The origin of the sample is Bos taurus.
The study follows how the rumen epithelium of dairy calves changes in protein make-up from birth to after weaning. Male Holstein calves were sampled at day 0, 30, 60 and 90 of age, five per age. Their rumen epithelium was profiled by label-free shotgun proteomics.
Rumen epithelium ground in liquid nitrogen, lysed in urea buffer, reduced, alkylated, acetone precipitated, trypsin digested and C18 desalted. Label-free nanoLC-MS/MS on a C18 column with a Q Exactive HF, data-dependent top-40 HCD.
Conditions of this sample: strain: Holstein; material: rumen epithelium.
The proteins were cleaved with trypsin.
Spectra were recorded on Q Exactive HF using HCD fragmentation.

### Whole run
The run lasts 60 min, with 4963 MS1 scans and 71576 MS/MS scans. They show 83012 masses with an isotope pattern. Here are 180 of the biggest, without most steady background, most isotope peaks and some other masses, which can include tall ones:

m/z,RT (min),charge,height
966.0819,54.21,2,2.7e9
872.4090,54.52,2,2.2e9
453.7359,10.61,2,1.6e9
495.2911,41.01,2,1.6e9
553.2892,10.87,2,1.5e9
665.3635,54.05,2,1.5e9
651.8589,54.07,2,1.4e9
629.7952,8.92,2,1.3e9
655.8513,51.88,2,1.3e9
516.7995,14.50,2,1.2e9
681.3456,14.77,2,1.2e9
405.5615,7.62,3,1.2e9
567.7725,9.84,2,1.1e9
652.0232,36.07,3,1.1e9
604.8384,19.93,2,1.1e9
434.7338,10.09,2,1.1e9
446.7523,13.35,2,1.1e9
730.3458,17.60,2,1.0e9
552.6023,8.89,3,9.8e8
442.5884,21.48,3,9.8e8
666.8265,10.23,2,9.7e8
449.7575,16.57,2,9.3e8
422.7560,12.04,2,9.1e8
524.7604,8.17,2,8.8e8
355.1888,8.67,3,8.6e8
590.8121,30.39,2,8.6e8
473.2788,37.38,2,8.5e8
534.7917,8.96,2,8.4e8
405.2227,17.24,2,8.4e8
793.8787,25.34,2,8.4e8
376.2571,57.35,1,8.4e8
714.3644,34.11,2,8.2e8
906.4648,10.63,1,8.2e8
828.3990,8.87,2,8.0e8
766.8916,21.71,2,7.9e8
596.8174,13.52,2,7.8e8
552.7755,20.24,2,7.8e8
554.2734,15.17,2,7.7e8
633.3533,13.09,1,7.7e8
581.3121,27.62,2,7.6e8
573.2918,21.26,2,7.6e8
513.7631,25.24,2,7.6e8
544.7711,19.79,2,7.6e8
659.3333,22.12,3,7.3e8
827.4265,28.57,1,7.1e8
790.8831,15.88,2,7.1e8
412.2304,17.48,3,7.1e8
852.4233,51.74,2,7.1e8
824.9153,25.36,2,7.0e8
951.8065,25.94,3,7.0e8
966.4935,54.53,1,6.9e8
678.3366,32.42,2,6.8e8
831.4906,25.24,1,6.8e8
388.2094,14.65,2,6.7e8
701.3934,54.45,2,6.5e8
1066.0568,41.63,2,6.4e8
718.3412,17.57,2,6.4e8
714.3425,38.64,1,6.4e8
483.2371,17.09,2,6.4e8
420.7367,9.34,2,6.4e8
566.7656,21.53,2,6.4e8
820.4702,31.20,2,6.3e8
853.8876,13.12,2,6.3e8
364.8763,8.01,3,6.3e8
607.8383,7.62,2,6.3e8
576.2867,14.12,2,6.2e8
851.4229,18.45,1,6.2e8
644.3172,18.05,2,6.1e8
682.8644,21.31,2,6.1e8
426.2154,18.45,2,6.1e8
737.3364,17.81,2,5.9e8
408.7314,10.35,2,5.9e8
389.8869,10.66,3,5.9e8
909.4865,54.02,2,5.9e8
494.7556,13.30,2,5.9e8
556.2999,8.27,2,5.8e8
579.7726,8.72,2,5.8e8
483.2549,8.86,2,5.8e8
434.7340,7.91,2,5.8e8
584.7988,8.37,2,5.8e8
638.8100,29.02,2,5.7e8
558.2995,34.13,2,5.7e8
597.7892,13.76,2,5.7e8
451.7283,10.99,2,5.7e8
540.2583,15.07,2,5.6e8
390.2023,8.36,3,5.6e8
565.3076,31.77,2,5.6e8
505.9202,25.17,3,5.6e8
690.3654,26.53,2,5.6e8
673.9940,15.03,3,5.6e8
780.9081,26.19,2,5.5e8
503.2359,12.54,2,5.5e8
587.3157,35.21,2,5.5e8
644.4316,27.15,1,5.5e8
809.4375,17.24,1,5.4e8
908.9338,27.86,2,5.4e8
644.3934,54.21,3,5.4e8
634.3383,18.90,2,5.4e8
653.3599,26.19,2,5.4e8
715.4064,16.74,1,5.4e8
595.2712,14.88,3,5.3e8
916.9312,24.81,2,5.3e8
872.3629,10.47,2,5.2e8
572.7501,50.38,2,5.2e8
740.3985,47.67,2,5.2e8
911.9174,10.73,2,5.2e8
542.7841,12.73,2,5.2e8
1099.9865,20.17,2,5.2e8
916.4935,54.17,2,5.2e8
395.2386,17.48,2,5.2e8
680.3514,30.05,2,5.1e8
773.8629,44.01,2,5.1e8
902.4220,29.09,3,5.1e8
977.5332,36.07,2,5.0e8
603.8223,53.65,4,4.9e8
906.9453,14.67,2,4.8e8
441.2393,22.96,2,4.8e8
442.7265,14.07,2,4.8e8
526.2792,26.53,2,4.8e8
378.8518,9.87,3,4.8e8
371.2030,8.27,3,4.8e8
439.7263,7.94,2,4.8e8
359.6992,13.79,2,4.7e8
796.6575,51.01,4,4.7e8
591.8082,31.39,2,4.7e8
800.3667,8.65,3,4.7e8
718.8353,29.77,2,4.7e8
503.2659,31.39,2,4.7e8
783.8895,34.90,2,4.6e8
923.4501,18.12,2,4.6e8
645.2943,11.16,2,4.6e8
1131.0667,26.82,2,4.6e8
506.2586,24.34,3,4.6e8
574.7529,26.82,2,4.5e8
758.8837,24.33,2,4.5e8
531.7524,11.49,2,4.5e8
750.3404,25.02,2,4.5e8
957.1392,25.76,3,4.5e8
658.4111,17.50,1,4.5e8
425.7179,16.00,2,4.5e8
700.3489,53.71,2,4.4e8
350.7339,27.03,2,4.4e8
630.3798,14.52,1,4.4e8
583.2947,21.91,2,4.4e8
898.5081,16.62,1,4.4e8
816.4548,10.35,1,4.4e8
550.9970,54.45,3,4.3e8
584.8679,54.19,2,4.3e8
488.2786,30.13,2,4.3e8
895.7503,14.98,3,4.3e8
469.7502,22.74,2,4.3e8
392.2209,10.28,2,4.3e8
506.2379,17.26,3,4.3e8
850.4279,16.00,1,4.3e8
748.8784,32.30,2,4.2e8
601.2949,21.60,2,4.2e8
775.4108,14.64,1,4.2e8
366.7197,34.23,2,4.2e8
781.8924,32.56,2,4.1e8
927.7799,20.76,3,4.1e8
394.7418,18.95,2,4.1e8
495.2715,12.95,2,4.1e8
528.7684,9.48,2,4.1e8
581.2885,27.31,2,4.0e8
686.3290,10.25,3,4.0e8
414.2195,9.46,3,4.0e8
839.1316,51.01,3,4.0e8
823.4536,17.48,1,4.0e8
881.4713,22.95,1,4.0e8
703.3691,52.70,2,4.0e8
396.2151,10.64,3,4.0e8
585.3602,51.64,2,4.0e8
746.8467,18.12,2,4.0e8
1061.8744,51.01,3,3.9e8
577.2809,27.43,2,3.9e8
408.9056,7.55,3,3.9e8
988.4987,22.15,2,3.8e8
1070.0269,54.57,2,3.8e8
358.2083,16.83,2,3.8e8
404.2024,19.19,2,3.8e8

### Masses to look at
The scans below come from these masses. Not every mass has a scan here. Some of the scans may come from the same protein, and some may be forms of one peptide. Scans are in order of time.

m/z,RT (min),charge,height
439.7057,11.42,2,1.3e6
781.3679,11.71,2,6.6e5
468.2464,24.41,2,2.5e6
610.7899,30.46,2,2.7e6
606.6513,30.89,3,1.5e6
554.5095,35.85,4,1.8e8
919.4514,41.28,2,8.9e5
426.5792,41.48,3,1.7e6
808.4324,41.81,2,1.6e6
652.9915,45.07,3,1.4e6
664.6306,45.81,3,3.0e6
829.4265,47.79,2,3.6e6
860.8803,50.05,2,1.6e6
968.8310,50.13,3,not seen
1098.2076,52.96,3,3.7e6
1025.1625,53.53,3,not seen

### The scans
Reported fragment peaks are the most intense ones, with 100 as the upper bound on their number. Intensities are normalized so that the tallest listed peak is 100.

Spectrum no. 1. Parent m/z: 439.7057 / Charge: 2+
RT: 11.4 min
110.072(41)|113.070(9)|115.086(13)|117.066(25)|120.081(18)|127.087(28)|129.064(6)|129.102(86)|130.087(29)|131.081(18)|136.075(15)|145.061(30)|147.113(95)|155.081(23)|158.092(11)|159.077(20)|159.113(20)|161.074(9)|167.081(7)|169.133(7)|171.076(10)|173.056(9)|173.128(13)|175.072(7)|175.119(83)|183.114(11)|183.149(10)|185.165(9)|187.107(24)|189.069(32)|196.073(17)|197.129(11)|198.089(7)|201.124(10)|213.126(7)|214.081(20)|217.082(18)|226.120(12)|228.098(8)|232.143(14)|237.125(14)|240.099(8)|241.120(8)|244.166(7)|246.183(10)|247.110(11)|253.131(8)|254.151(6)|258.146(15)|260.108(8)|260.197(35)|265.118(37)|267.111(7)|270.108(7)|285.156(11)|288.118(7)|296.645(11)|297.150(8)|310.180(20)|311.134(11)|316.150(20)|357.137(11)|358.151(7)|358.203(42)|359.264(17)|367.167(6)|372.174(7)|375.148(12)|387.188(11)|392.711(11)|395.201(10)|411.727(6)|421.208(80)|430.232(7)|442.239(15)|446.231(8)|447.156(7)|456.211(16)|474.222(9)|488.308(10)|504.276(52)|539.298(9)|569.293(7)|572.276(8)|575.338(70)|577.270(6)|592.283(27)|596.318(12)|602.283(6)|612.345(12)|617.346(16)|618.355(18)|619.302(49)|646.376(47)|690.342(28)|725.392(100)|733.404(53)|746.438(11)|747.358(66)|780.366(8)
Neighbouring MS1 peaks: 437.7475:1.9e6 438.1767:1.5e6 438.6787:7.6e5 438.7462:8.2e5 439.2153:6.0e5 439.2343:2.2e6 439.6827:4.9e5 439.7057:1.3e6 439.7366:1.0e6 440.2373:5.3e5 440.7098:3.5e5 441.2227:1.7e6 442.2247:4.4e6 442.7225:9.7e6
Assigned peaks:
mz,ion
158.092,y1-NH3
161.074,a2
175.119,y1
189.069,b2
260.108,b3
602.283,y5-NH3
619.302,y5
690.342,y6
747.358,y7
Proposed sequence: MGASDIER
Chance of being right: 90%
Source protein: Clp-like ATP-dependent protease binding subunit (Q28076)
Likely also present: GSSASEVLK (2+, m/z 439.23): b2 145.061, y1 147.113, y2 260.197, y3 359.264, y4 488.308, y5 575.338, y6 646.376, y7 733.404

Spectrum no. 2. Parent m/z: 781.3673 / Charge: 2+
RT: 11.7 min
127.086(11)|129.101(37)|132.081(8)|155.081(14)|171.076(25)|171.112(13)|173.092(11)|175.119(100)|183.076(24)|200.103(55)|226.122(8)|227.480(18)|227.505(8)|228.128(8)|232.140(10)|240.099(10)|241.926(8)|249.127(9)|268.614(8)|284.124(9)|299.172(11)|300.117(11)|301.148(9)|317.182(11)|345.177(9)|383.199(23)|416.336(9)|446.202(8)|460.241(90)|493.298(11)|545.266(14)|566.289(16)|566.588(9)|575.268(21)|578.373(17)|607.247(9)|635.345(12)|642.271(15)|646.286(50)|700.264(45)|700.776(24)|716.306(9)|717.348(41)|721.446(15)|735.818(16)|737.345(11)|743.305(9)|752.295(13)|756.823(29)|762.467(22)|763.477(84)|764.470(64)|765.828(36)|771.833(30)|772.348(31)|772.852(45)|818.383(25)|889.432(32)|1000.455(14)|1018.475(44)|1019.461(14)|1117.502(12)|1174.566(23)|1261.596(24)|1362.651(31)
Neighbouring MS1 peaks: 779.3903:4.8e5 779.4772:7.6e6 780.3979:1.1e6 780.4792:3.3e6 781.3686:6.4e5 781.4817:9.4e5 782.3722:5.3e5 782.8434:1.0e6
Assigned peaks:
mz,ion
129.101,y1-H2O
183.076,b2-NH3
200.103,b2
284.124,b3-NH3
301.148,b3
345.177,y3-H2O
460.241,y4
575.268,y5
717.348,y7
737.345,y15-NH3^2
772.852,prec-NH3^2
818.383,y8
889.432,y9
1000.455,y10-H2O
1018.475,y10
1174.566,y12
1261.596,y13
1362.651,y14
Proposed sequence: AQTSGVEATAADPSEK
Chance of being right: 99%
Source protein: peptidylprolyl isomerase (FKBP15, A0AAA9TG77)

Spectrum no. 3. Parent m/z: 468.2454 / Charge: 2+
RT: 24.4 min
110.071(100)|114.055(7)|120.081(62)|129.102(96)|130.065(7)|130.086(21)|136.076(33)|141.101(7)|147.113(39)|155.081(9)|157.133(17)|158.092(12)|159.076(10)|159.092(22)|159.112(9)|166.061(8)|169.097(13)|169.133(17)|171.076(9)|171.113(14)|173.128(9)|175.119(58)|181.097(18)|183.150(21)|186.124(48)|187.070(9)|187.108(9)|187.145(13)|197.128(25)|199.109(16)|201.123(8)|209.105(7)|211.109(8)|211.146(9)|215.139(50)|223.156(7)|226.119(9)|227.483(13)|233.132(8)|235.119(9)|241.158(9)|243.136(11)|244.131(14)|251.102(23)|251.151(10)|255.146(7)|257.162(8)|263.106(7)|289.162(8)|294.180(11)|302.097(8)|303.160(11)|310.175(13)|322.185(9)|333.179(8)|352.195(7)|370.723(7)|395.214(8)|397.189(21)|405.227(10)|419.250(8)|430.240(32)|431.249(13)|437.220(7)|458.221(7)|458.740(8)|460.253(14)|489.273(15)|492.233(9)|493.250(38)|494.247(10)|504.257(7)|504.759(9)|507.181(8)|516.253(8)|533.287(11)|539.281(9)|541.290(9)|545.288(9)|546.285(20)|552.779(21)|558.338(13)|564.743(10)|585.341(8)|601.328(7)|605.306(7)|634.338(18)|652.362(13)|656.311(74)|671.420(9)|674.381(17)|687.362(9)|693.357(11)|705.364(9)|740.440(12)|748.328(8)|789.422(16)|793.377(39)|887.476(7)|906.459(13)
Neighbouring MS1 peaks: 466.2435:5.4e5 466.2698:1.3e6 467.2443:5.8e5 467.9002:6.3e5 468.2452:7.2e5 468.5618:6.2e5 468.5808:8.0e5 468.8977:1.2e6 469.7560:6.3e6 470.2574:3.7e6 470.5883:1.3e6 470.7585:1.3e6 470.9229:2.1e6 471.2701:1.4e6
Assigned peaks:
mz,ion
120.081,Imm-F
129.102,y1-H2O
130.086,y1-NH3
147.113,y1
215.139,a2
243.136,b2
244.131,y2-H2O
333.179,y3
395.214,y8-NH3^2
489.273,y5
546.285,y6
693.357,y7
789.422,y8-NH3
Proposed sequence: EIFGGVADK
Chance of being right: 98%
Source protein: Myoferlin (MYOF, F1N3I4)
Likely also present: KQQISLATQMVR (3+, m/z 468.27): y1 175.119, b2 257.162, y3 405.227, y4 533.287, b5 585.341, y5 634.338

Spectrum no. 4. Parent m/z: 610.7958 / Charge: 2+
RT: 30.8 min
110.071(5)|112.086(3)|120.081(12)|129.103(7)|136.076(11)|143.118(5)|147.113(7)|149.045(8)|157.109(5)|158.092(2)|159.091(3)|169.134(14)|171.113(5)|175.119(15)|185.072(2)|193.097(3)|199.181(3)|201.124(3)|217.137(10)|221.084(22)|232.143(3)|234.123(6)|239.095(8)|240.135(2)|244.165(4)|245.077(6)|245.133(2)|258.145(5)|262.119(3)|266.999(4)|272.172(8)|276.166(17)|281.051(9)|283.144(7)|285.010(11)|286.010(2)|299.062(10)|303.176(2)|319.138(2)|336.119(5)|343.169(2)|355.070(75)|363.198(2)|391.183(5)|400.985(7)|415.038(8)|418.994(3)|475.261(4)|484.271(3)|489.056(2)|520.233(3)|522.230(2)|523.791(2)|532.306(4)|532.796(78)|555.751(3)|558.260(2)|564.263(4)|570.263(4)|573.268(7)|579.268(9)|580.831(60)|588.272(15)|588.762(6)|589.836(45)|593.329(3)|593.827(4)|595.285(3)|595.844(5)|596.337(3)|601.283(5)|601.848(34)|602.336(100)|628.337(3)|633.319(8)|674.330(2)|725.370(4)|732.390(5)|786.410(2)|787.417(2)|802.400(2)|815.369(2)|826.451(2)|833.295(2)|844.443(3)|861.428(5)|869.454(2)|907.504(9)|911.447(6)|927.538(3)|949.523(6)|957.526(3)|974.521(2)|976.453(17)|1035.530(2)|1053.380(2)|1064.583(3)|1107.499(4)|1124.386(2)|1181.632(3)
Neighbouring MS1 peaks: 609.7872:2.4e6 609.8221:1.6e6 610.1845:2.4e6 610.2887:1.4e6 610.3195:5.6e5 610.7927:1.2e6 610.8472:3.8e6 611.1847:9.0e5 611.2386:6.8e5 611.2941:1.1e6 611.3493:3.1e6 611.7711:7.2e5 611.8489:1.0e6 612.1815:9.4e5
Assigned peaks:
mz,ion
112.086,Imm-R-NH3
157.109,y1-H2O
158.092,y1-NH3
175.119,y1
217.137,a2
245.133,b2
276.166,y2
520.233,y4
570.263,b5-H2O
588.272,b5
633.319,y5
732.390,y6
861.428,y7
976.453,y8
1107.499,y9
Proposed sequence: LMDEVIEDTR
Chance of being right: 90%
Source protein: Myoferlin (MYOF, F1N3I4)

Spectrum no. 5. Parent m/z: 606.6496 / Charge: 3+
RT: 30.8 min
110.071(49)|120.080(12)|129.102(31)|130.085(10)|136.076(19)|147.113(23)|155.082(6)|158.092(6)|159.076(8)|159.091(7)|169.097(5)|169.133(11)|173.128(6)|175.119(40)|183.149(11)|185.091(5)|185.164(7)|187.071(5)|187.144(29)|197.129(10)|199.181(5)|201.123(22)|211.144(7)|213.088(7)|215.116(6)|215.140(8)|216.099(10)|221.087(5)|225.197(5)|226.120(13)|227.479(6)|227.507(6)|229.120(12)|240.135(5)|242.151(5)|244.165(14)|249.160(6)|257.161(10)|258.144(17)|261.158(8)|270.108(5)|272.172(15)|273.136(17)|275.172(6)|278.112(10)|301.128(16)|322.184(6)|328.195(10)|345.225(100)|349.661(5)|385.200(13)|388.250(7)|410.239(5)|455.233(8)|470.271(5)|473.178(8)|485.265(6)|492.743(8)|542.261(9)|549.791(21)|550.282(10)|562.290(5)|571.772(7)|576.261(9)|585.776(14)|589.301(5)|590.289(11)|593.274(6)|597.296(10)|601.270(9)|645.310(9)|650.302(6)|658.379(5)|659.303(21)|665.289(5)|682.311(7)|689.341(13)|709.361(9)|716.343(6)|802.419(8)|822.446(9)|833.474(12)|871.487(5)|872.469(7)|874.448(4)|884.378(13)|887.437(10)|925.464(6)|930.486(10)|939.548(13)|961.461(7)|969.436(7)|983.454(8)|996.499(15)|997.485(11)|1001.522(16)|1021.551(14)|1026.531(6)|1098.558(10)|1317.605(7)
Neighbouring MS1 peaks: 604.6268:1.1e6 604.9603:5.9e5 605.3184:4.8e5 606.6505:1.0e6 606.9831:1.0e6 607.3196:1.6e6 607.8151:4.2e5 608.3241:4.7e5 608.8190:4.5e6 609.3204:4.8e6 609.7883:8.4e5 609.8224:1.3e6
Assigned peaks:
mz,ion
110.071,Imm-H
120.080,Imm-F
129.102,y1-H2O
130.085,y1-NH3
136.076,Imm-Y
147.113,y1
257.161,y2-H2O
258.144,y2-NH3
273.136,a2
275.172,y2
301.128,b2
349.661,b6^2
388.250,y3
473.178,b4
585.776,b12^2
601.270,b5
650.302,b13-H2O^2
659.303,b13^2
833.474,y8
1021.551,y10
1317.605,b13
Proposed sequence: HYGDKPVGMGGAFIIQK
Chance of being right: 99%
Source protein: Ester hydrolase C11orf54 homolog (Q2HJH3)

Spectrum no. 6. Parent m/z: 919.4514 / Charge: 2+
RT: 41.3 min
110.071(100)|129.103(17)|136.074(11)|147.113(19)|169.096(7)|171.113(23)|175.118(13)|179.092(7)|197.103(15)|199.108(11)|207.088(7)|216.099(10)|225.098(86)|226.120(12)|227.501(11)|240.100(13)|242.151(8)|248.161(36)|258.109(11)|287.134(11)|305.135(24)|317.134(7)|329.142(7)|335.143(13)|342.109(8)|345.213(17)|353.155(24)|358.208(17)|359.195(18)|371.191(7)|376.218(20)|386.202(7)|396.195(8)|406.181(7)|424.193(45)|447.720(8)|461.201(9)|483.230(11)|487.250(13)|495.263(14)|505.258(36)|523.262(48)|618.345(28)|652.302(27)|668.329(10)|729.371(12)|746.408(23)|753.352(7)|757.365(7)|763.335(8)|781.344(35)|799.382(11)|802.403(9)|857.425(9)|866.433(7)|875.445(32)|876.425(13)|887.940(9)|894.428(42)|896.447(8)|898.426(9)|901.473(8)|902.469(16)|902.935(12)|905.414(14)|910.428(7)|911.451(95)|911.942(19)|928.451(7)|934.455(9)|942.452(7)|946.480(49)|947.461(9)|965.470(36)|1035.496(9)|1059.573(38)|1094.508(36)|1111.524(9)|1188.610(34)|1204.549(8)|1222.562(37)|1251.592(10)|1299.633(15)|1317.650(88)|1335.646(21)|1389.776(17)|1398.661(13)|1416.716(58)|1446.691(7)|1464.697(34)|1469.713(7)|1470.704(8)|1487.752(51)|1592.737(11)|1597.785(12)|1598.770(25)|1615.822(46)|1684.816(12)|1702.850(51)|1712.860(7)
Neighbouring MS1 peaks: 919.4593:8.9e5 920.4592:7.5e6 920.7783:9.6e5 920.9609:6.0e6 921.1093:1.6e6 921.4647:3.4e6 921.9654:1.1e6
Assigned peaks:
mz,ion
129.103,y1-H2O
147.113,y1
171.113,b2
242.151,b3
248.161,y2
345.213,y3
934.455,y8
1035.496,y9
1251.592,y11
1398.661,y12
Proposed sequence: GLAPTFDTTFENAQPTK
Chance of being right: 90%
Source protein: NAD-dependent protein deacylase sirtuin-6 (SIRT6, A0AAA9SJA1)

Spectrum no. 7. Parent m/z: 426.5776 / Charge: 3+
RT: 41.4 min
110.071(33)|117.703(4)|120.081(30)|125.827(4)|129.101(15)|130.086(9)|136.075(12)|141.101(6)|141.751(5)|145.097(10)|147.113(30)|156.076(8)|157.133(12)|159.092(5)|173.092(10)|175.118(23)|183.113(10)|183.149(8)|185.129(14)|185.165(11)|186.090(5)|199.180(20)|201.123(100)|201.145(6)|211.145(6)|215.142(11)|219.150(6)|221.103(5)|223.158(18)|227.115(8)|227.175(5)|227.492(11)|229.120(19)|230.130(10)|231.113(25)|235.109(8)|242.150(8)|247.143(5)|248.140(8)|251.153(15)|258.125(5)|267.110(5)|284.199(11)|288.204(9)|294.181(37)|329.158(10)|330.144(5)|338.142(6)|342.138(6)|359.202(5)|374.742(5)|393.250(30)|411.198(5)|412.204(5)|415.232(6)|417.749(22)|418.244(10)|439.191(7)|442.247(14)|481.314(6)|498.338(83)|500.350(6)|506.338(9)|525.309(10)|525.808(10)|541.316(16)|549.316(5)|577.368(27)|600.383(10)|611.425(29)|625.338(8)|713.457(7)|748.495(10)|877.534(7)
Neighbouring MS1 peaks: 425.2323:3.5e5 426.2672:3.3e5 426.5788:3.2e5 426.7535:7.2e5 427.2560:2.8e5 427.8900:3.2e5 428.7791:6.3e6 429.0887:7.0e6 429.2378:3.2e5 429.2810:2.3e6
Assigned peaks:
mz,ion
110.071,Imm-H
175.118,y1
201.123,a2
201.145,y3^2
229.120,b2
288.204,y2
374.742,y6^2
439.191,internal-TAEH
481.314,y4-NH3
498.338,y4
525.309,y9^2
525.808,y9^2 M+1
611.425,y5
748.495,y6
877.534,y7
Proposed sequence: DLTAEHLPLLR
Chance of being right: 99%
Source protein: m7GpppX diphosphatase (DCPS, Q8MJJ7)

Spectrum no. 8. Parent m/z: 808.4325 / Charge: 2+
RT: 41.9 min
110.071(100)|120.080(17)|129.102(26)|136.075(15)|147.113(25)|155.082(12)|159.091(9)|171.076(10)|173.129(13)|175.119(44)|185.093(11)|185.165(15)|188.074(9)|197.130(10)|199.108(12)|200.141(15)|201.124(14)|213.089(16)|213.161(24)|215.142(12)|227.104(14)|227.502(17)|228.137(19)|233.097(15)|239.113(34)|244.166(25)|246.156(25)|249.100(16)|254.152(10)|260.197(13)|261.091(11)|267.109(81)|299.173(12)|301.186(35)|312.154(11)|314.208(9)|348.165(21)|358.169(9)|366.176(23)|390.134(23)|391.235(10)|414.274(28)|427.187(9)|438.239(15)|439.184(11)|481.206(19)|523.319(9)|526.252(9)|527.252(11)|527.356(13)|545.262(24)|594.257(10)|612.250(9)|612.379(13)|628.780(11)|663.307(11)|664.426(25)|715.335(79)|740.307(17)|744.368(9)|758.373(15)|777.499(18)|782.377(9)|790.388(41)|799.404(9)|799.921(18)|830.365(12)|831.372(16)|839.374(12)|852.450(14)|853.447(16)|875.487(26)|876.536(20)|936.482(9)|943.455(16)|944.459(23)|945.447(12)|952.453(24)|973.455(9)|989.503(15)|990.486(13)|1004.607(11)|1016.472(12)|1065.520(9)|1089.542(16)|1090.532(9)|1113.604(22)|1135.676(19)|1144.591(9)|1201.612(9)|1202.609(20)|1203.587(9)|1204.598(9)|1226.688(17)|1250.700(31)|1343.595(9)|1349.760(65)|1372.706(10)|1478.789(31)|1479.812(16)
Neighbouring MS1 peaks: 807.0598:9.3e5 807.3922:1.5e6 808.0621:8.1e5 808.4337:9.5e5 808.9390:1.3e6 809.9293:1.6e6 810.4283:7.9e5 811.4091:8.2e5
Assigned peaks:
mz,ion
110.071,Imm-H
129.102,y1-H2O
147.113,y1
155.082,internal-GP
185.165,internal-VL-CO
200.141,internal-QV-CO
213.161,internal-VL
228.137,internal-QV
239.113,a2
244.166,y2
249.100,b2-H2O
267.109,b2
301.186,y3
348.165,b3-H2O
366.176,b3
414.274,y4
481.206,b4
527.356,y5
545.262,b9^2
612.250,b5
664.426,y6
740.307,b6
777.499,y7
799.921,prec-NH3^2
839.374,b7
952.453,b8
1004.607,y9
1135.676,y10
1202.609,b10
1250.700,y11
1349.760,y12
1372.706,b12
1478.789,y13
Proposed sequence: HEVDMQVLHLLGPK
Chance of being right: 99%
Source protein: Glutamine--tRNA ligase (QARS1, Q3MHH4)

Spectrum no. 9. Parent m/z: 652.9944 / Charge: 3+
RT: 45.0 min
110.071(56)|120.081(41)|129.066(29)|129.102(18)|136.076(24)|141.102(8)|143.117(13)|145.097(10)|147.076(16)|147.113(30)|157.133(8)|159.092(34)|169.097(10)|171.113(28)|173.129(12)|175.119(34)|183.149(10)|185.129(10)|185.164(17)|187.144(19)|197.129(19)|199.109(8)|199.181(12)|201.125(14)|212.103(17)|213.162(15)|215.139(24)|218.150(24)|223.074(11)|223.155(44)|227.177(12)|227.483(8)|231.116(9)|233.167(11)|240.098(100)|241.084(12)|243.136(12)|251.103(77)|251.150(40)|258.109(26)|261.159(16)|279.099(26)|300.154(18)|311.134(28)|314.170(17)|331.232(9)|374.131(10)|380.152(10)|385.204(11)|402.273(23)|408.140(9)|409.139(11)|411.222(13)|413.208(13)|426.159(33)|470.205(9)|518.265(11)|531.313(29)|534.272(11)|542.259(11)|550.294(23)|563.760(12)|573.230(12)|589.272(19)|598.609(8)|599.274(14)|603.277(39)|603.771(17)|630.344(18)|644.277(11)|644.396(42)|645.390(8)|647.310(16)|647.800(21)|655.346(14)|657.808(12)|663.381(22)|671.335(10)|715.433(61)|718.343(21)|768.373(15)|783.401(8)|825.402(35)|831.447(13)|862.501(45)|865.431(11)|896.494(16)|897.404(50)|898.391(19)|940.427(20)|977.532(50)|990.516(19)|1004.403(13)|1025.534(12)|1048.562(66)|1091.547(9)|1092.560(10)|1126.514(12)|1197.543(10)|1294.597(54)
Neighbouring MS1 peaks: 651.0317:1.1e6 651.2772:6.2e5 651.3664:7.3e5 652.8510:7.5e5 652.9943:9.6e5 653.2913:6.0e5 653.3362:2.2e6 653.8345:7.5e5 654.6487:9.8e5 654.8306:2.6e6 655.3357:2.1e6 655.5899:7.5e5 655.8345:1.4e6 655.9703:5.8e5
Assigned peaks:
mz,ion
110.071,Imm-H
159.092,Imm-W
175.119,y1
223.155,a2
251.150,b2
300.154,internal-GLE
411.222,internal-EIPA
413.208,y7^2
470.205,internal-PAWD
534.272,y4
550.294,b5
563.760,y9^2
599.274,y10^2
647.310,prec-NH3^3
647.800,y11^2
663.381,b6
671.335,y5
768.373,y6
825.402,y7
940.427,y8
1126.514,y9
1197.543,y10
1294.597,y11
Proposed sequence: HLGLEIPAWDGPHMVER
Chance of being right: 99%
Source protein: NAD-dependent protein deacylase sirtuin-6 (SIRT6, A0AAA9SJA1)
Likely also present: EQADFALEALAK (2+, m/z 653.34): y1 147.113, y2 218.150, b2 258.109, y3 331.232, y4 402.273, y5 531.313, y6 644.396, y7 715.433, y8 862.501, y9 977.532, y10 1048.562

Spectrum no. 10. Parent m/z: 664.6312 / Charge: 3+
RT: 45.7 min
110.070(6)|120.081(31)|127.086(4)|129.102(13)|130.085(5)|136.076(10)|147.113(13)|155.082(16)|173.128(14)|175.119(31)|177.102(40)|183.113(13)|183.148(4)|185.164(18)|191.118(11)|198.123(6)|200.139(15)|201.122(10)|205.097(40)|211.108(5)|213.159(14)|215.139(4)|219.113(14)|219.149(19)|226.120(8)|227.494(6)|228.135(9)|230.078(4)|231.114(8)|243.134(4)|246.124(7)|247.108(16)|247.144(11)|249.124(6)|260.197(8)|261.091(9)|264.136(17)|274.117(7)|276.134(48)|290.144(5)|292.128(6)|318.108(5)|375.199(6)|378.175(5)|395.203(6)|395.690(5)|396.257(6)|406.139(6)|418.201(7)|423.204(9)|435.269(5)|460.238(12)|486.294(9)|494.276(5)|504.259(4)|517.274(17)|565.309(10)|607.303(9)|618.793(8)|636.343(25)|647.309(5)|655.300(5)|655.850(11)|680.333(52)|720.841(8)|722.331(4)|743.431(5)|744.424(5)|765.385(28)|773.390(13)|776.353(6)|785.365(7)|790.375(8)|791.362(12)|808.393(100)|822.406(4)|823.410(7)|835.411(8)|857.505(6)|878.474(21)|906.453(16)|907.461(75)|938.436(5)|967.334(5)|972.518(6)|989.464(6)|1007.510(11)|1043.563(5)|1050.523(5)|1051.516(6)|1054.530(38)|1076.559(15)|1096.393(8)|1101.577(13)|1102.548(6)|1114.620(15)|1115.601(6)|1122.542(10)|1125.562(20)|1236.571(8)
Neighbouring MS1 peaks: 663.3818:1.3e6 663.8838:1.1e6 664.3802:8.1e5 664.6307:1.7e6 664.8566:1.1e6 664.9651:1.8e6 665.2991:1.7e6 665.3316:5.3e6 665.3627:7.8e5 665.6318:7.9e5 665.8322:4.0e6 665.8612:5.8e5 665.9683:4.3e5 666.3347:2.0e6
Assigned peaks:
mz,ion
120.081,Imm-F
136.076,Imm-Y
175.119,y1
264.136,a2
274.117,b2-H2O
290.144,y2
292.128,b2
318.108,internal-MEG
406.139,b3-NH3
504.259,y8^2
565.309,y4
618.793,y10^2
636.343,y5
720.841,y12^2
765.385,y6
776.353,y13-H2O^2
785.365,y13^2
878.474,y7
1007.510,y8
1096.393,b9-H2O
1122.542,y9
1236.571,y10
Proposed sequence: QYMEGFNDELEAFKDR
Chance of being right: 99%
Source protein: Hsp90 co-chaperone Cdc37 (CDC37, Q5EAC6)
Likely also present: GFAFVQYVNER (2+, m/z 665.33): b2 205.097, b3 276.134, y3 418.201, b4 423.204, y4 517.274, y5 680.333, y6 808.393, y7 907.461, y8 1054.530, y9 1125.562

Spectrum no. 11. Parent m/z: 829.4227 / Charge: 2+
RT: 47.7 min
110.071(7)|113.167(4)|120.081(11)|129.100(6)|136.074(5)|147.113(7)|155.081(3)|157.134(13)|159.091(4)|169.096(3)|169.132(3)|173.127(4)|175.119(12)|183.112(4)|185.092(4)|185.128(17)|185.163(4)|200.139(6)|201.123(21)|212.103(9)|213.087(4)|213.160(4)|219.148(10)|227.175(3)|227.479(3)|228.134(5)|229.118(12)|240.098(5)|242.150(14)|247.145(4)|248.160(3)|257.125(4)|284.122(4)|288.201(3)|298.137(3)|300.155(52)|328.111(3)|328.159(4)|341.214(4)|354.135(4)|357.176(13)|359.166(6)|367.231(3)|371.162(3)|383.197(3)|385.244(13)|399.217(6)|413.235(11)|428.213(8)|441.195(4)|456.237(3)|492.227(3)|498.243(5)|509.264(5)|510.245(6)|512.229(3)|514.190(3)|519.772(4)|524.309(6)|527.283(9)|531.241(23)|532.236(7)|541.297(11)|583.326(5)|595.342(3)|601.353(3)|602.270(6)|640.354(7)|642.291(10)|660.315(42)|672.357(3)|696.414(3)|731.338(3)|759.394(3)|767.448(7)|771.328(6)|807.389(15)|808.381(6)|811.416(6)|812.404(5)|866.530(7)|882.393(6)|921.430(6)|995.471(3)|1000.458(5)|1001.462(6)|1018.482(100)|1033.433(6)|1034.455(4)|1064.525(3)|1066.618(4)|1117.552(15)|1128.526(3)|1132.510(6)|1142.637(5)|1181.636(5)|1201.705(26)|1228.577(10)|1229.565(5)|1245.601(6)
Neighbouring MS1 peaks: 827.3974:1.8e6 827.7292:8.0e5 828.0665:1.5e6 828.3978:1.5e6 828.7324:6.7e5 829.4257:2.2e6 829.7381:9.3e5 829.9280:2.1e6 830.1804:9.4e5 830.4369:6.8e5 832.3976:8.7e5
Assigned peaks:
mz,ion
120.081,Imm-F
129.100,y1-H2O
147.113,y1
157.134,a2
169.096,internal-PA
185.128,b2
200.139,internal-QV-CO
201.123,internal-LD-CO
212.103,internal-PN
228.134,internal-QV
229.118,internal-LD
242.150,internal-IQ
248.160,y2
284.122,internal-PAD
300.155,b3
357.176,internal-DIQ
385.244,a4
413.235,b4
492.227,y4
541.297,b5
642.291,internal-PNFPAD
660.315,y6
807.389,y7
921.430,y8
1000.458,y9-H2O
1001.462,y9-NH3
1018.482,y9
1117.552,y10
1228.577,y11-NH3
1245.601,y11
Proposed sequence: ALDIQVPNFPADETK
Chance of being right: 99%
Source protein: Glutamine--tRNA ligase (QARS1, Q3MHH4)

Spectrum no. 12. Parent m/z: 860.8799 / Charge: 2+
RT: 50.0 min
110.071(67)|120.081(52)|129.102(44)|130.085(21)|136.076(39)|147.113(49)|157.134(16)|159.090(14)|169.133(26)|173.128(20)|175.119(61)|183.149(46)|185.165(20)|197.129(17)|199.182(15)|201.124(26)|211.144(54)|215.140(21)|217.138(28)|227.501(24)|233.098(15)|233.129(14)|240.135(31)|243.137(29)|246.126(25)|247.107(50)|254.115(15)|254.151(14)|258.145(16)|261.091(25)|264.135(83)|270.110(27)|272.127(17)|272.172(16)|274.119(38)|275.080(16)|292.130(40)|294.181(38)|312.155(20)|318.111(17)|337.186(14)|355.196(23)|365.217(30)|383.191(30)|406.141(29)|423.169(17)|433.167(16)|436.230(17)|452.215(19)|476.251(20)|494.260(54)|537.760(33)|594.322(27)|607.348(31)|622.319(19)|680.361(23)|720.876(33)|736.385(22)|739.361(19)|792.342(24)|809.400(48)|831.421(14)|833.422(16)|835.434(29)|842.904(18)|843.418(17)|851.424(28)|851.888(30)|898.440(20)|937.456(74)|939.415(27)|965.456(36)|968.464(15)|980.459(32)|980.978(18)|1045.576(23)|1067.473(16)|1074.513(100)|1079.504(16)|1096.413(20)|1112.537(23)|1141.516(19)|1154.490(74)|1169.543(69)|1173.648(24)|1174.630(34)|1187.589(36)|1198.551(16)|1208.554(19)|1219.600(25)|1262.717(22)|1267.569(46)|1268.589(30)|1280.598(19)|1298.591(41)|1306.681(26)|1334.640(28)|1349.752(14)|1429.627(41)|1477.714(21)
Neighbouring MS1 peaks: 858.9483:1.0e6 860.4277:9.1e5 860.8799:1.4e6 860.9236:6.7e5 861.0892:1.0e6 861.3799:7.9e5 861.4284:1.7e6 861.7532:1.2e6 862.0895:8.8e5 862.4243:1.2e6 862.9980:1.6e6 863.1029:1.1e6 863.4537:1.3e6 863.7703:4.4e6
Against scan 10, the neutral mass is about 271.13 Da lighter. The peaks in common include that scan's b2. Moved by the same mass: scan 10's y4 to 294.181 (y2 here), y5 to 365.217 (y3 here), y6 to 494.260 (y4 here), y7 to 607.348 (y5 here), y8 to 736.385 (y6 here).
Assigned peaks:
mz,ion
120.081,Imm-F
129.102,y1-H2O
130.085,y1-NH3
136.076,Imm-Y
147.113,y1
264.135,a2
274.119,b2-H2O
292.130,b2
294.181,y2
318.111,internal-MEG
365.217,y3
406.141,b3-NH3
423.169,b3
476.251,y4-H2O
494.260,y4
607.348,y5
736.385,y6
851.424,y7
965.456,y8
1096.413,b9-H2O
1112.537,y9
1169.543,y10
1298.591,y11
1429.627,y12
Proposed sequence: QYMEGFNDELEAFK
Chance of being right: 99%
Source protein: Hsp90 co-chaperone Cdc37 (CDC37, Q5EAC6)

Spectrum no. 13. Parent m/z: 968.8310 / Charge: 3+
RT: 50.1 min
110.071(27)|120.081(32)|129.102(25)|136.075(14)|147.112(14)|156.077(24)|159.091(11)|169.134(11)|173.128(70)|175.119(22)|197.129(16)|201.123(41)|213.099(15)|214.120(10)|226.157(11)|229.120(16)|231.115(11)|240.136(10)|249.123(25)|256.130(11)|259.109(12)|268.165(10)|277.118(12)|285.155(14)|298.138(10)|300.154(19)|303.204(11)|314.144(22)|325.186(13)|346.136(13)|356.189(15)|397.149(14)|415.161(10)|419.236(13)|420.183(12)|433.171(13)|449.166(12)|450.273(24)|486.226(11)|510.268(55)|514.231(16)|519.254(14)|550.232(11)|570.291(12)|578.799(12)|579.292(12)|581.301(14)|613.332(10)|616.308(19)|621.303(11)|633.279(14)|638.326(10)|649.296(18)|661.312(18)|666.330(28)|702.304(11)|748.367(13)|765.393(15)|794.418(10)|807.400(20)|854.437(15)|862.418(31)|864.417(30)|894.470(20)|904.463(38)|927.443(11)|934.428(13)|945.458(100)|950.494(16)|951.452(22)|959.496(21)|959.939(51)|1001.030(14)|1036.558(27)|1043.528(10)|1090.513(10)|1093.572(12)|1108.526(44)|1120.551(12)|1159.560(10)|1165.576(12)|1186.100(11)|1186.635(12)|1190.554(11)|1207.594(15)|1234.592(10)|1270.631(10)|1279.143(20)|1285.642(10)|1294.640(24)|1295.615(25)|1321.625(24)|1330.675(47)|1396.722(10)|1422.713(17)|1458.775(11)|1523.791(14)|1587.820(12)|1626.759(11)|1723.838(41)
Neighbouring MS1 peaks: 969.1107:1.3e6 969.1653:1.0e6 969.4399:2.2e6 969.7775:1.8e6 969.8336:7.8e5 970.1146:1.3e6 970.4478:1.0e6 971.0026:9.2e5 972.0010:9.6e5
Assigned peaks:
mz,ion
110.071,Imm-H
120.081,Imm-F
156.077,y1
173.128,a2
201.123,b2
213.099,y2
268.165,internal-APV
285.155,internal-ANV
298.138,internal-PEA
300.154,internal-DAL
314.144,y3
449.166,internal-FGED
510.268,y5
581.301,y6
702.304,b7-H2O
794.418,y15^2
807.400,y8
864.417,y9
894.470,y17^2
1001.030,y19^2
1036.558,y20^2
1120.551,y11
1186.100,y23^2
1270.631,y25-NH3^2
1279.143,y25^2
1330.675,y13
1458.775,y14
1587.820,y15
Proposed sequence: SIFGEDALANVSIEKPIQQGPEAPVTGH
Chance of being right: 99%
Source protein: Coatomer subunit beta (COPB1, A0JN39)

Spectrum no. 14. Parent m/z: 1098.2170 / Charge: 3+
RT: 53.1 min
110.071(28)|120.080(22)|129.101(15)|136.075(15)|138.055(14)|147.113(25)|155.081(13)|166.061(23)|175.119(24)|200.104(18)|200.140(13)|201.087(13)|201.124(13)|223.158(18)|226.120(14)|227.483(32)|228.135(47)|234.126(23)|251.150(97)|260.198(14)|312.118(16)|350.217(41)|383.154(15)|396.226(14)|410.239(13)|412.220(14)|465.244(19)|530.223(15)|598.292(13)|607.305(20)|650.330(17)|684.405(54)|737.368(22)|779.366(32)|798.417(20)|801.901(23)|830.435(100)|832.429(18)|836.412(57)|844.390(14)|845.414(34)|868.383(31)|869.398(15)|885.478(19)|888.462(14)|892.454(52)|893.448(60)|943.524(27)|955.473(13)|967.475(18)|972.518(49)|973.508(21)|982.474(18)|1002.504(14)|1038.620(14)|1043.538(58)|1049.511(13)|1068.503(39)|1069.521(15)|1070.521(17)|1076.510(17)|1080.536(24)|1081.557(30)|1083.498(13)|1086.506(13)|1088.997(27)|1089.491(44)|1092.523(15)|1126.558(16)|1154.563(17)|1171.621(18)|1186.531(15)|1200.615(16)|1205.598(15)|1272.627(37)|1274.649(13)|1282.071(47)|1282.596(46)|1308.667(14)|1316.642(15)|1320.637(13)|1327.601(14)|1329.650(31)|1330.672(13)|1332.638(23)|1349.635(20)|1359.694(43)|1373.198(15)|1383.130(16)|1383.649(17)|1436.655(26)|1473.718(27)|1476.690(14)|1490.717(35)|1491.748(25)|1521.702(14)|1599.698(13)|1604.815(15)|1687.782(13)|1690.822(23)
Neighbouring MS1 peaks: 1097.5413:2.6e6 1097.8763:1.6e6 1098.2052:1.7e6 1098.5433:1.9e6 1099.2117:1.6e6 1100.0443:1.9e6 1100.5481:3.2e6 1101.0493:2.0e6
Assigned peaks:
mz,ion
110.071,Imm-H
120.080,Imm-F
129.101,y1-H2O
147.113,y1
200.104,internal-QA
201.124,internal-SL
223.158,a2
251.150,b2
260.198,y2
350.217,b3
465.244,b4
598.292,b11-H2O^2
607.305,b11^2
650.330,b6
684.405,y6
737.368,b13^2
779.366,b7
801.901,b14^2
836.412,b15-H2O^2
845.414,b15^2
885.478,y8
892.454,b8
893.448,b16-NH3^2
955.473,y9-NH3
967.475,b17^2
972.518,y9
1043.538,y10
1092.523,prec-NH3^3
1126.558,b10
1154.563,y11-NH3
1171.621,y11
1308.667,b12-H2O
1359.694,y13
1473.718,y14-NH3
1490.717,y14
1690.822,y16
Proposed sequence: LHVDGQELPHSLFESIMSTQASSNPNNVLK
Chance of being right: 99%
Source protein: Phosphoribosylformylglycinamidine synthase (PFAS, F1N4K1)

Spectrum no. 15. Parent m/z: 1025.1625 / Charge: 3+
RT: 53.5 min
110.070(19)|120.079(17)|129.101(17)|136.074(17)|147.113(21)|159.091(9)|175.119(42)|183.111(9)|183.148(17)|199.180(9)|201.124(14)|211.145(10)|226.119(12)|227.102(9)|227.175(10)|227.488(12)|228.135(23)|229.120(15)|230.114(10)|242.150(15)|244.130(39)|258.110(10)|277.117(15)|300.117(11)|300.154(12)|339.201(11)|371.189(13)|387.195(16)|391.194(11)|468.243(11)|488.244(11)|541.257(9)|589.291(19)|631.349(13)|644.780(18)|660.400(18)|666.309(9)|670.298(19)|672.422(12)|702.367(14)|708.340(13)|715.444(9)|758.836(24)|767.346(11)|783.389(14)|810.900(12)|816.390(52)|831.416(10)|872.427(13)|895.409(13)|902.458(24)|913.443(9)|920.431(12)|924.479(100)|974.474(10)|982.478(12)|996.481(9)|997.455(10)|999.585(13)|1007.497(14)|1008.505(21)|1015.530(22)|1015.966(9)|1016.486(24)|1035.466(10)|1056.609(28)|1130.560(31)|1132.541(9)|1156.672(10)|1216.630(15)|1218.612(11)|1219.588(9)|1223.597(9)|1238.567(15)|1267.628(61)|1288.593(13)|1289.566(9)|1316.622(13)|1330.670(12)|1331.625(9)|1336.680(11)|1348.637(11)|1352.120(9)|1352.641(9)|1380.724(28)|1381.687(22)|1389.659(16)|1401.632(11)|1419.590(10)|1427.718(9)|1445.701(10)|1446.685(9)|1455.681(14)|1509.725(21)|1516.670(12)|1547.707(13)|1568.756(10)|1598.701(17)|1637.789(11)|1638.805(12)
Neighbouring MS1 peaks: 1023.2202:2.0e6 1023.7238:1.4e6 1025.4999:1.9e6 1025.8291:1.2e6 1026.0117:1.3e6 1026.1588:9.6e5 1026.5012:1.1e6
Assigned peaks:
mz,ion
110.070,Imm-H
129.101,y1-H2O
136.074,Imm-Y
147.113,y1
644.780,b11^2
672.422,y6
758.836,b13^2
767.346,b7
895.409,b8
920.431,b16-H2O^2
999.585,y9
1056.609,y10
1216.630,y11
1219.588,y21^2
1330.670,y12
1401.632,b12
1427.718,y13-NH3
1455.681,b26-NH3^2
1516.670,b13
Proposed sequence: TGDKPHMQTYEIDLNNC[+57.0215]GPMVLDALIK
Chance of being right: 90%
Source protein: Succinate dehydrogenase [ubiquinone] iron-sulfur subunit, mitochondrial (SDHB, Q3T189)
Likely also present: SDPIQELHDLAEITTPDR (2+, m/z 1025.50): y1 175.119, b3 300.117, y3 387.195, y4 488.244, b5 541.257, y5 589.291, b6 670.298, b7 783.389, y7 831.416, y8 902.458, y9 1015.530, b9 1035.466, y10 1130.560, y11 1267.628, b12 1348.637

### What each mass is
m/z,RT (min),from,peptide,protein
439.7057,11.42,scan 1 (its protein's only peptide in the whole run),MGASDIER,Clp-like ATP-dependent protease binding subunit (Q28076) (rests on one peptide)
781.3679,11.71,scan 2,AQTSGVEATAADPSEK,FKBP15
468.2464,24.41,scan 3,EIFGGVADK,MYOF
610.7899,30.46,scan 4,LMDEVIEDTR,MYOF
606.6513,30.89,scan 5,HYGDKPVGMGGAFIIQK,Ester hydrolase C11orf54 homolog (Q2HJH3)
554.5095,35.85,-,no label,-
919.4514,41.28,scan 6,GLAPTFDTTFENAQPTK,SIRT6
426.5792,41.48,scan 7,DLTAEHLPLLR,DCPS
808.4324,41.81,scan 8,HEVDMQVLHLLGPK,QARS1
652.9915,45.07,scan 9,HLGLEIPAWDGPHMVER,SIRT6
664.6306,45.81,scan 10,QYMEGFNDELEAFKDR,CDC37
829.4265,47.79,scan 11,ALDIQVPNFPADETK,QARS1
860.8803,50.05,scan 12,QYMEGFNDELEAFK,CDC37
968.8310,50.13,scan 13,SIFGEDALANVSIEKPIQQGPEAPVTGH,COPB1
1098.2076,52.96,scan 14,LHVDGQELPHSLFESIMSTQASSNPNNVLK,PFAS
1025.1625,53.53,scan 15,TGDKPHMQTYEIDLNNC[+57.0215]GPMVLDALIK,SDHB

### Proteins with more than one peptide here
- Scans 3 and 4: 2 peptides of Myoferlin (MYOF, F1N3I4). These scans cover residues 382-390 and 693-702 of its 2045 residues.
- Scans 6 and 9: 2 peptides of NAD-dependent protein deacylase sirtuin-6 (SIRT6, A0AAA9SJA1). These scans cover residues 110-126 and 301-317 of its 392 residues.
- Scans 8 and 11: 2 peptides of Glutamine--tRNA ligase (QARS1, Q3MHH4). These scans cover residues 167-180 and 587-601 of its 775 residues.
- Scans 10 and 12: 2 peptides of Hsp90 co-chaperone Cdc37 (CDC37, Q5EAC6). These scans cover residues 249-264 of its 380 residues.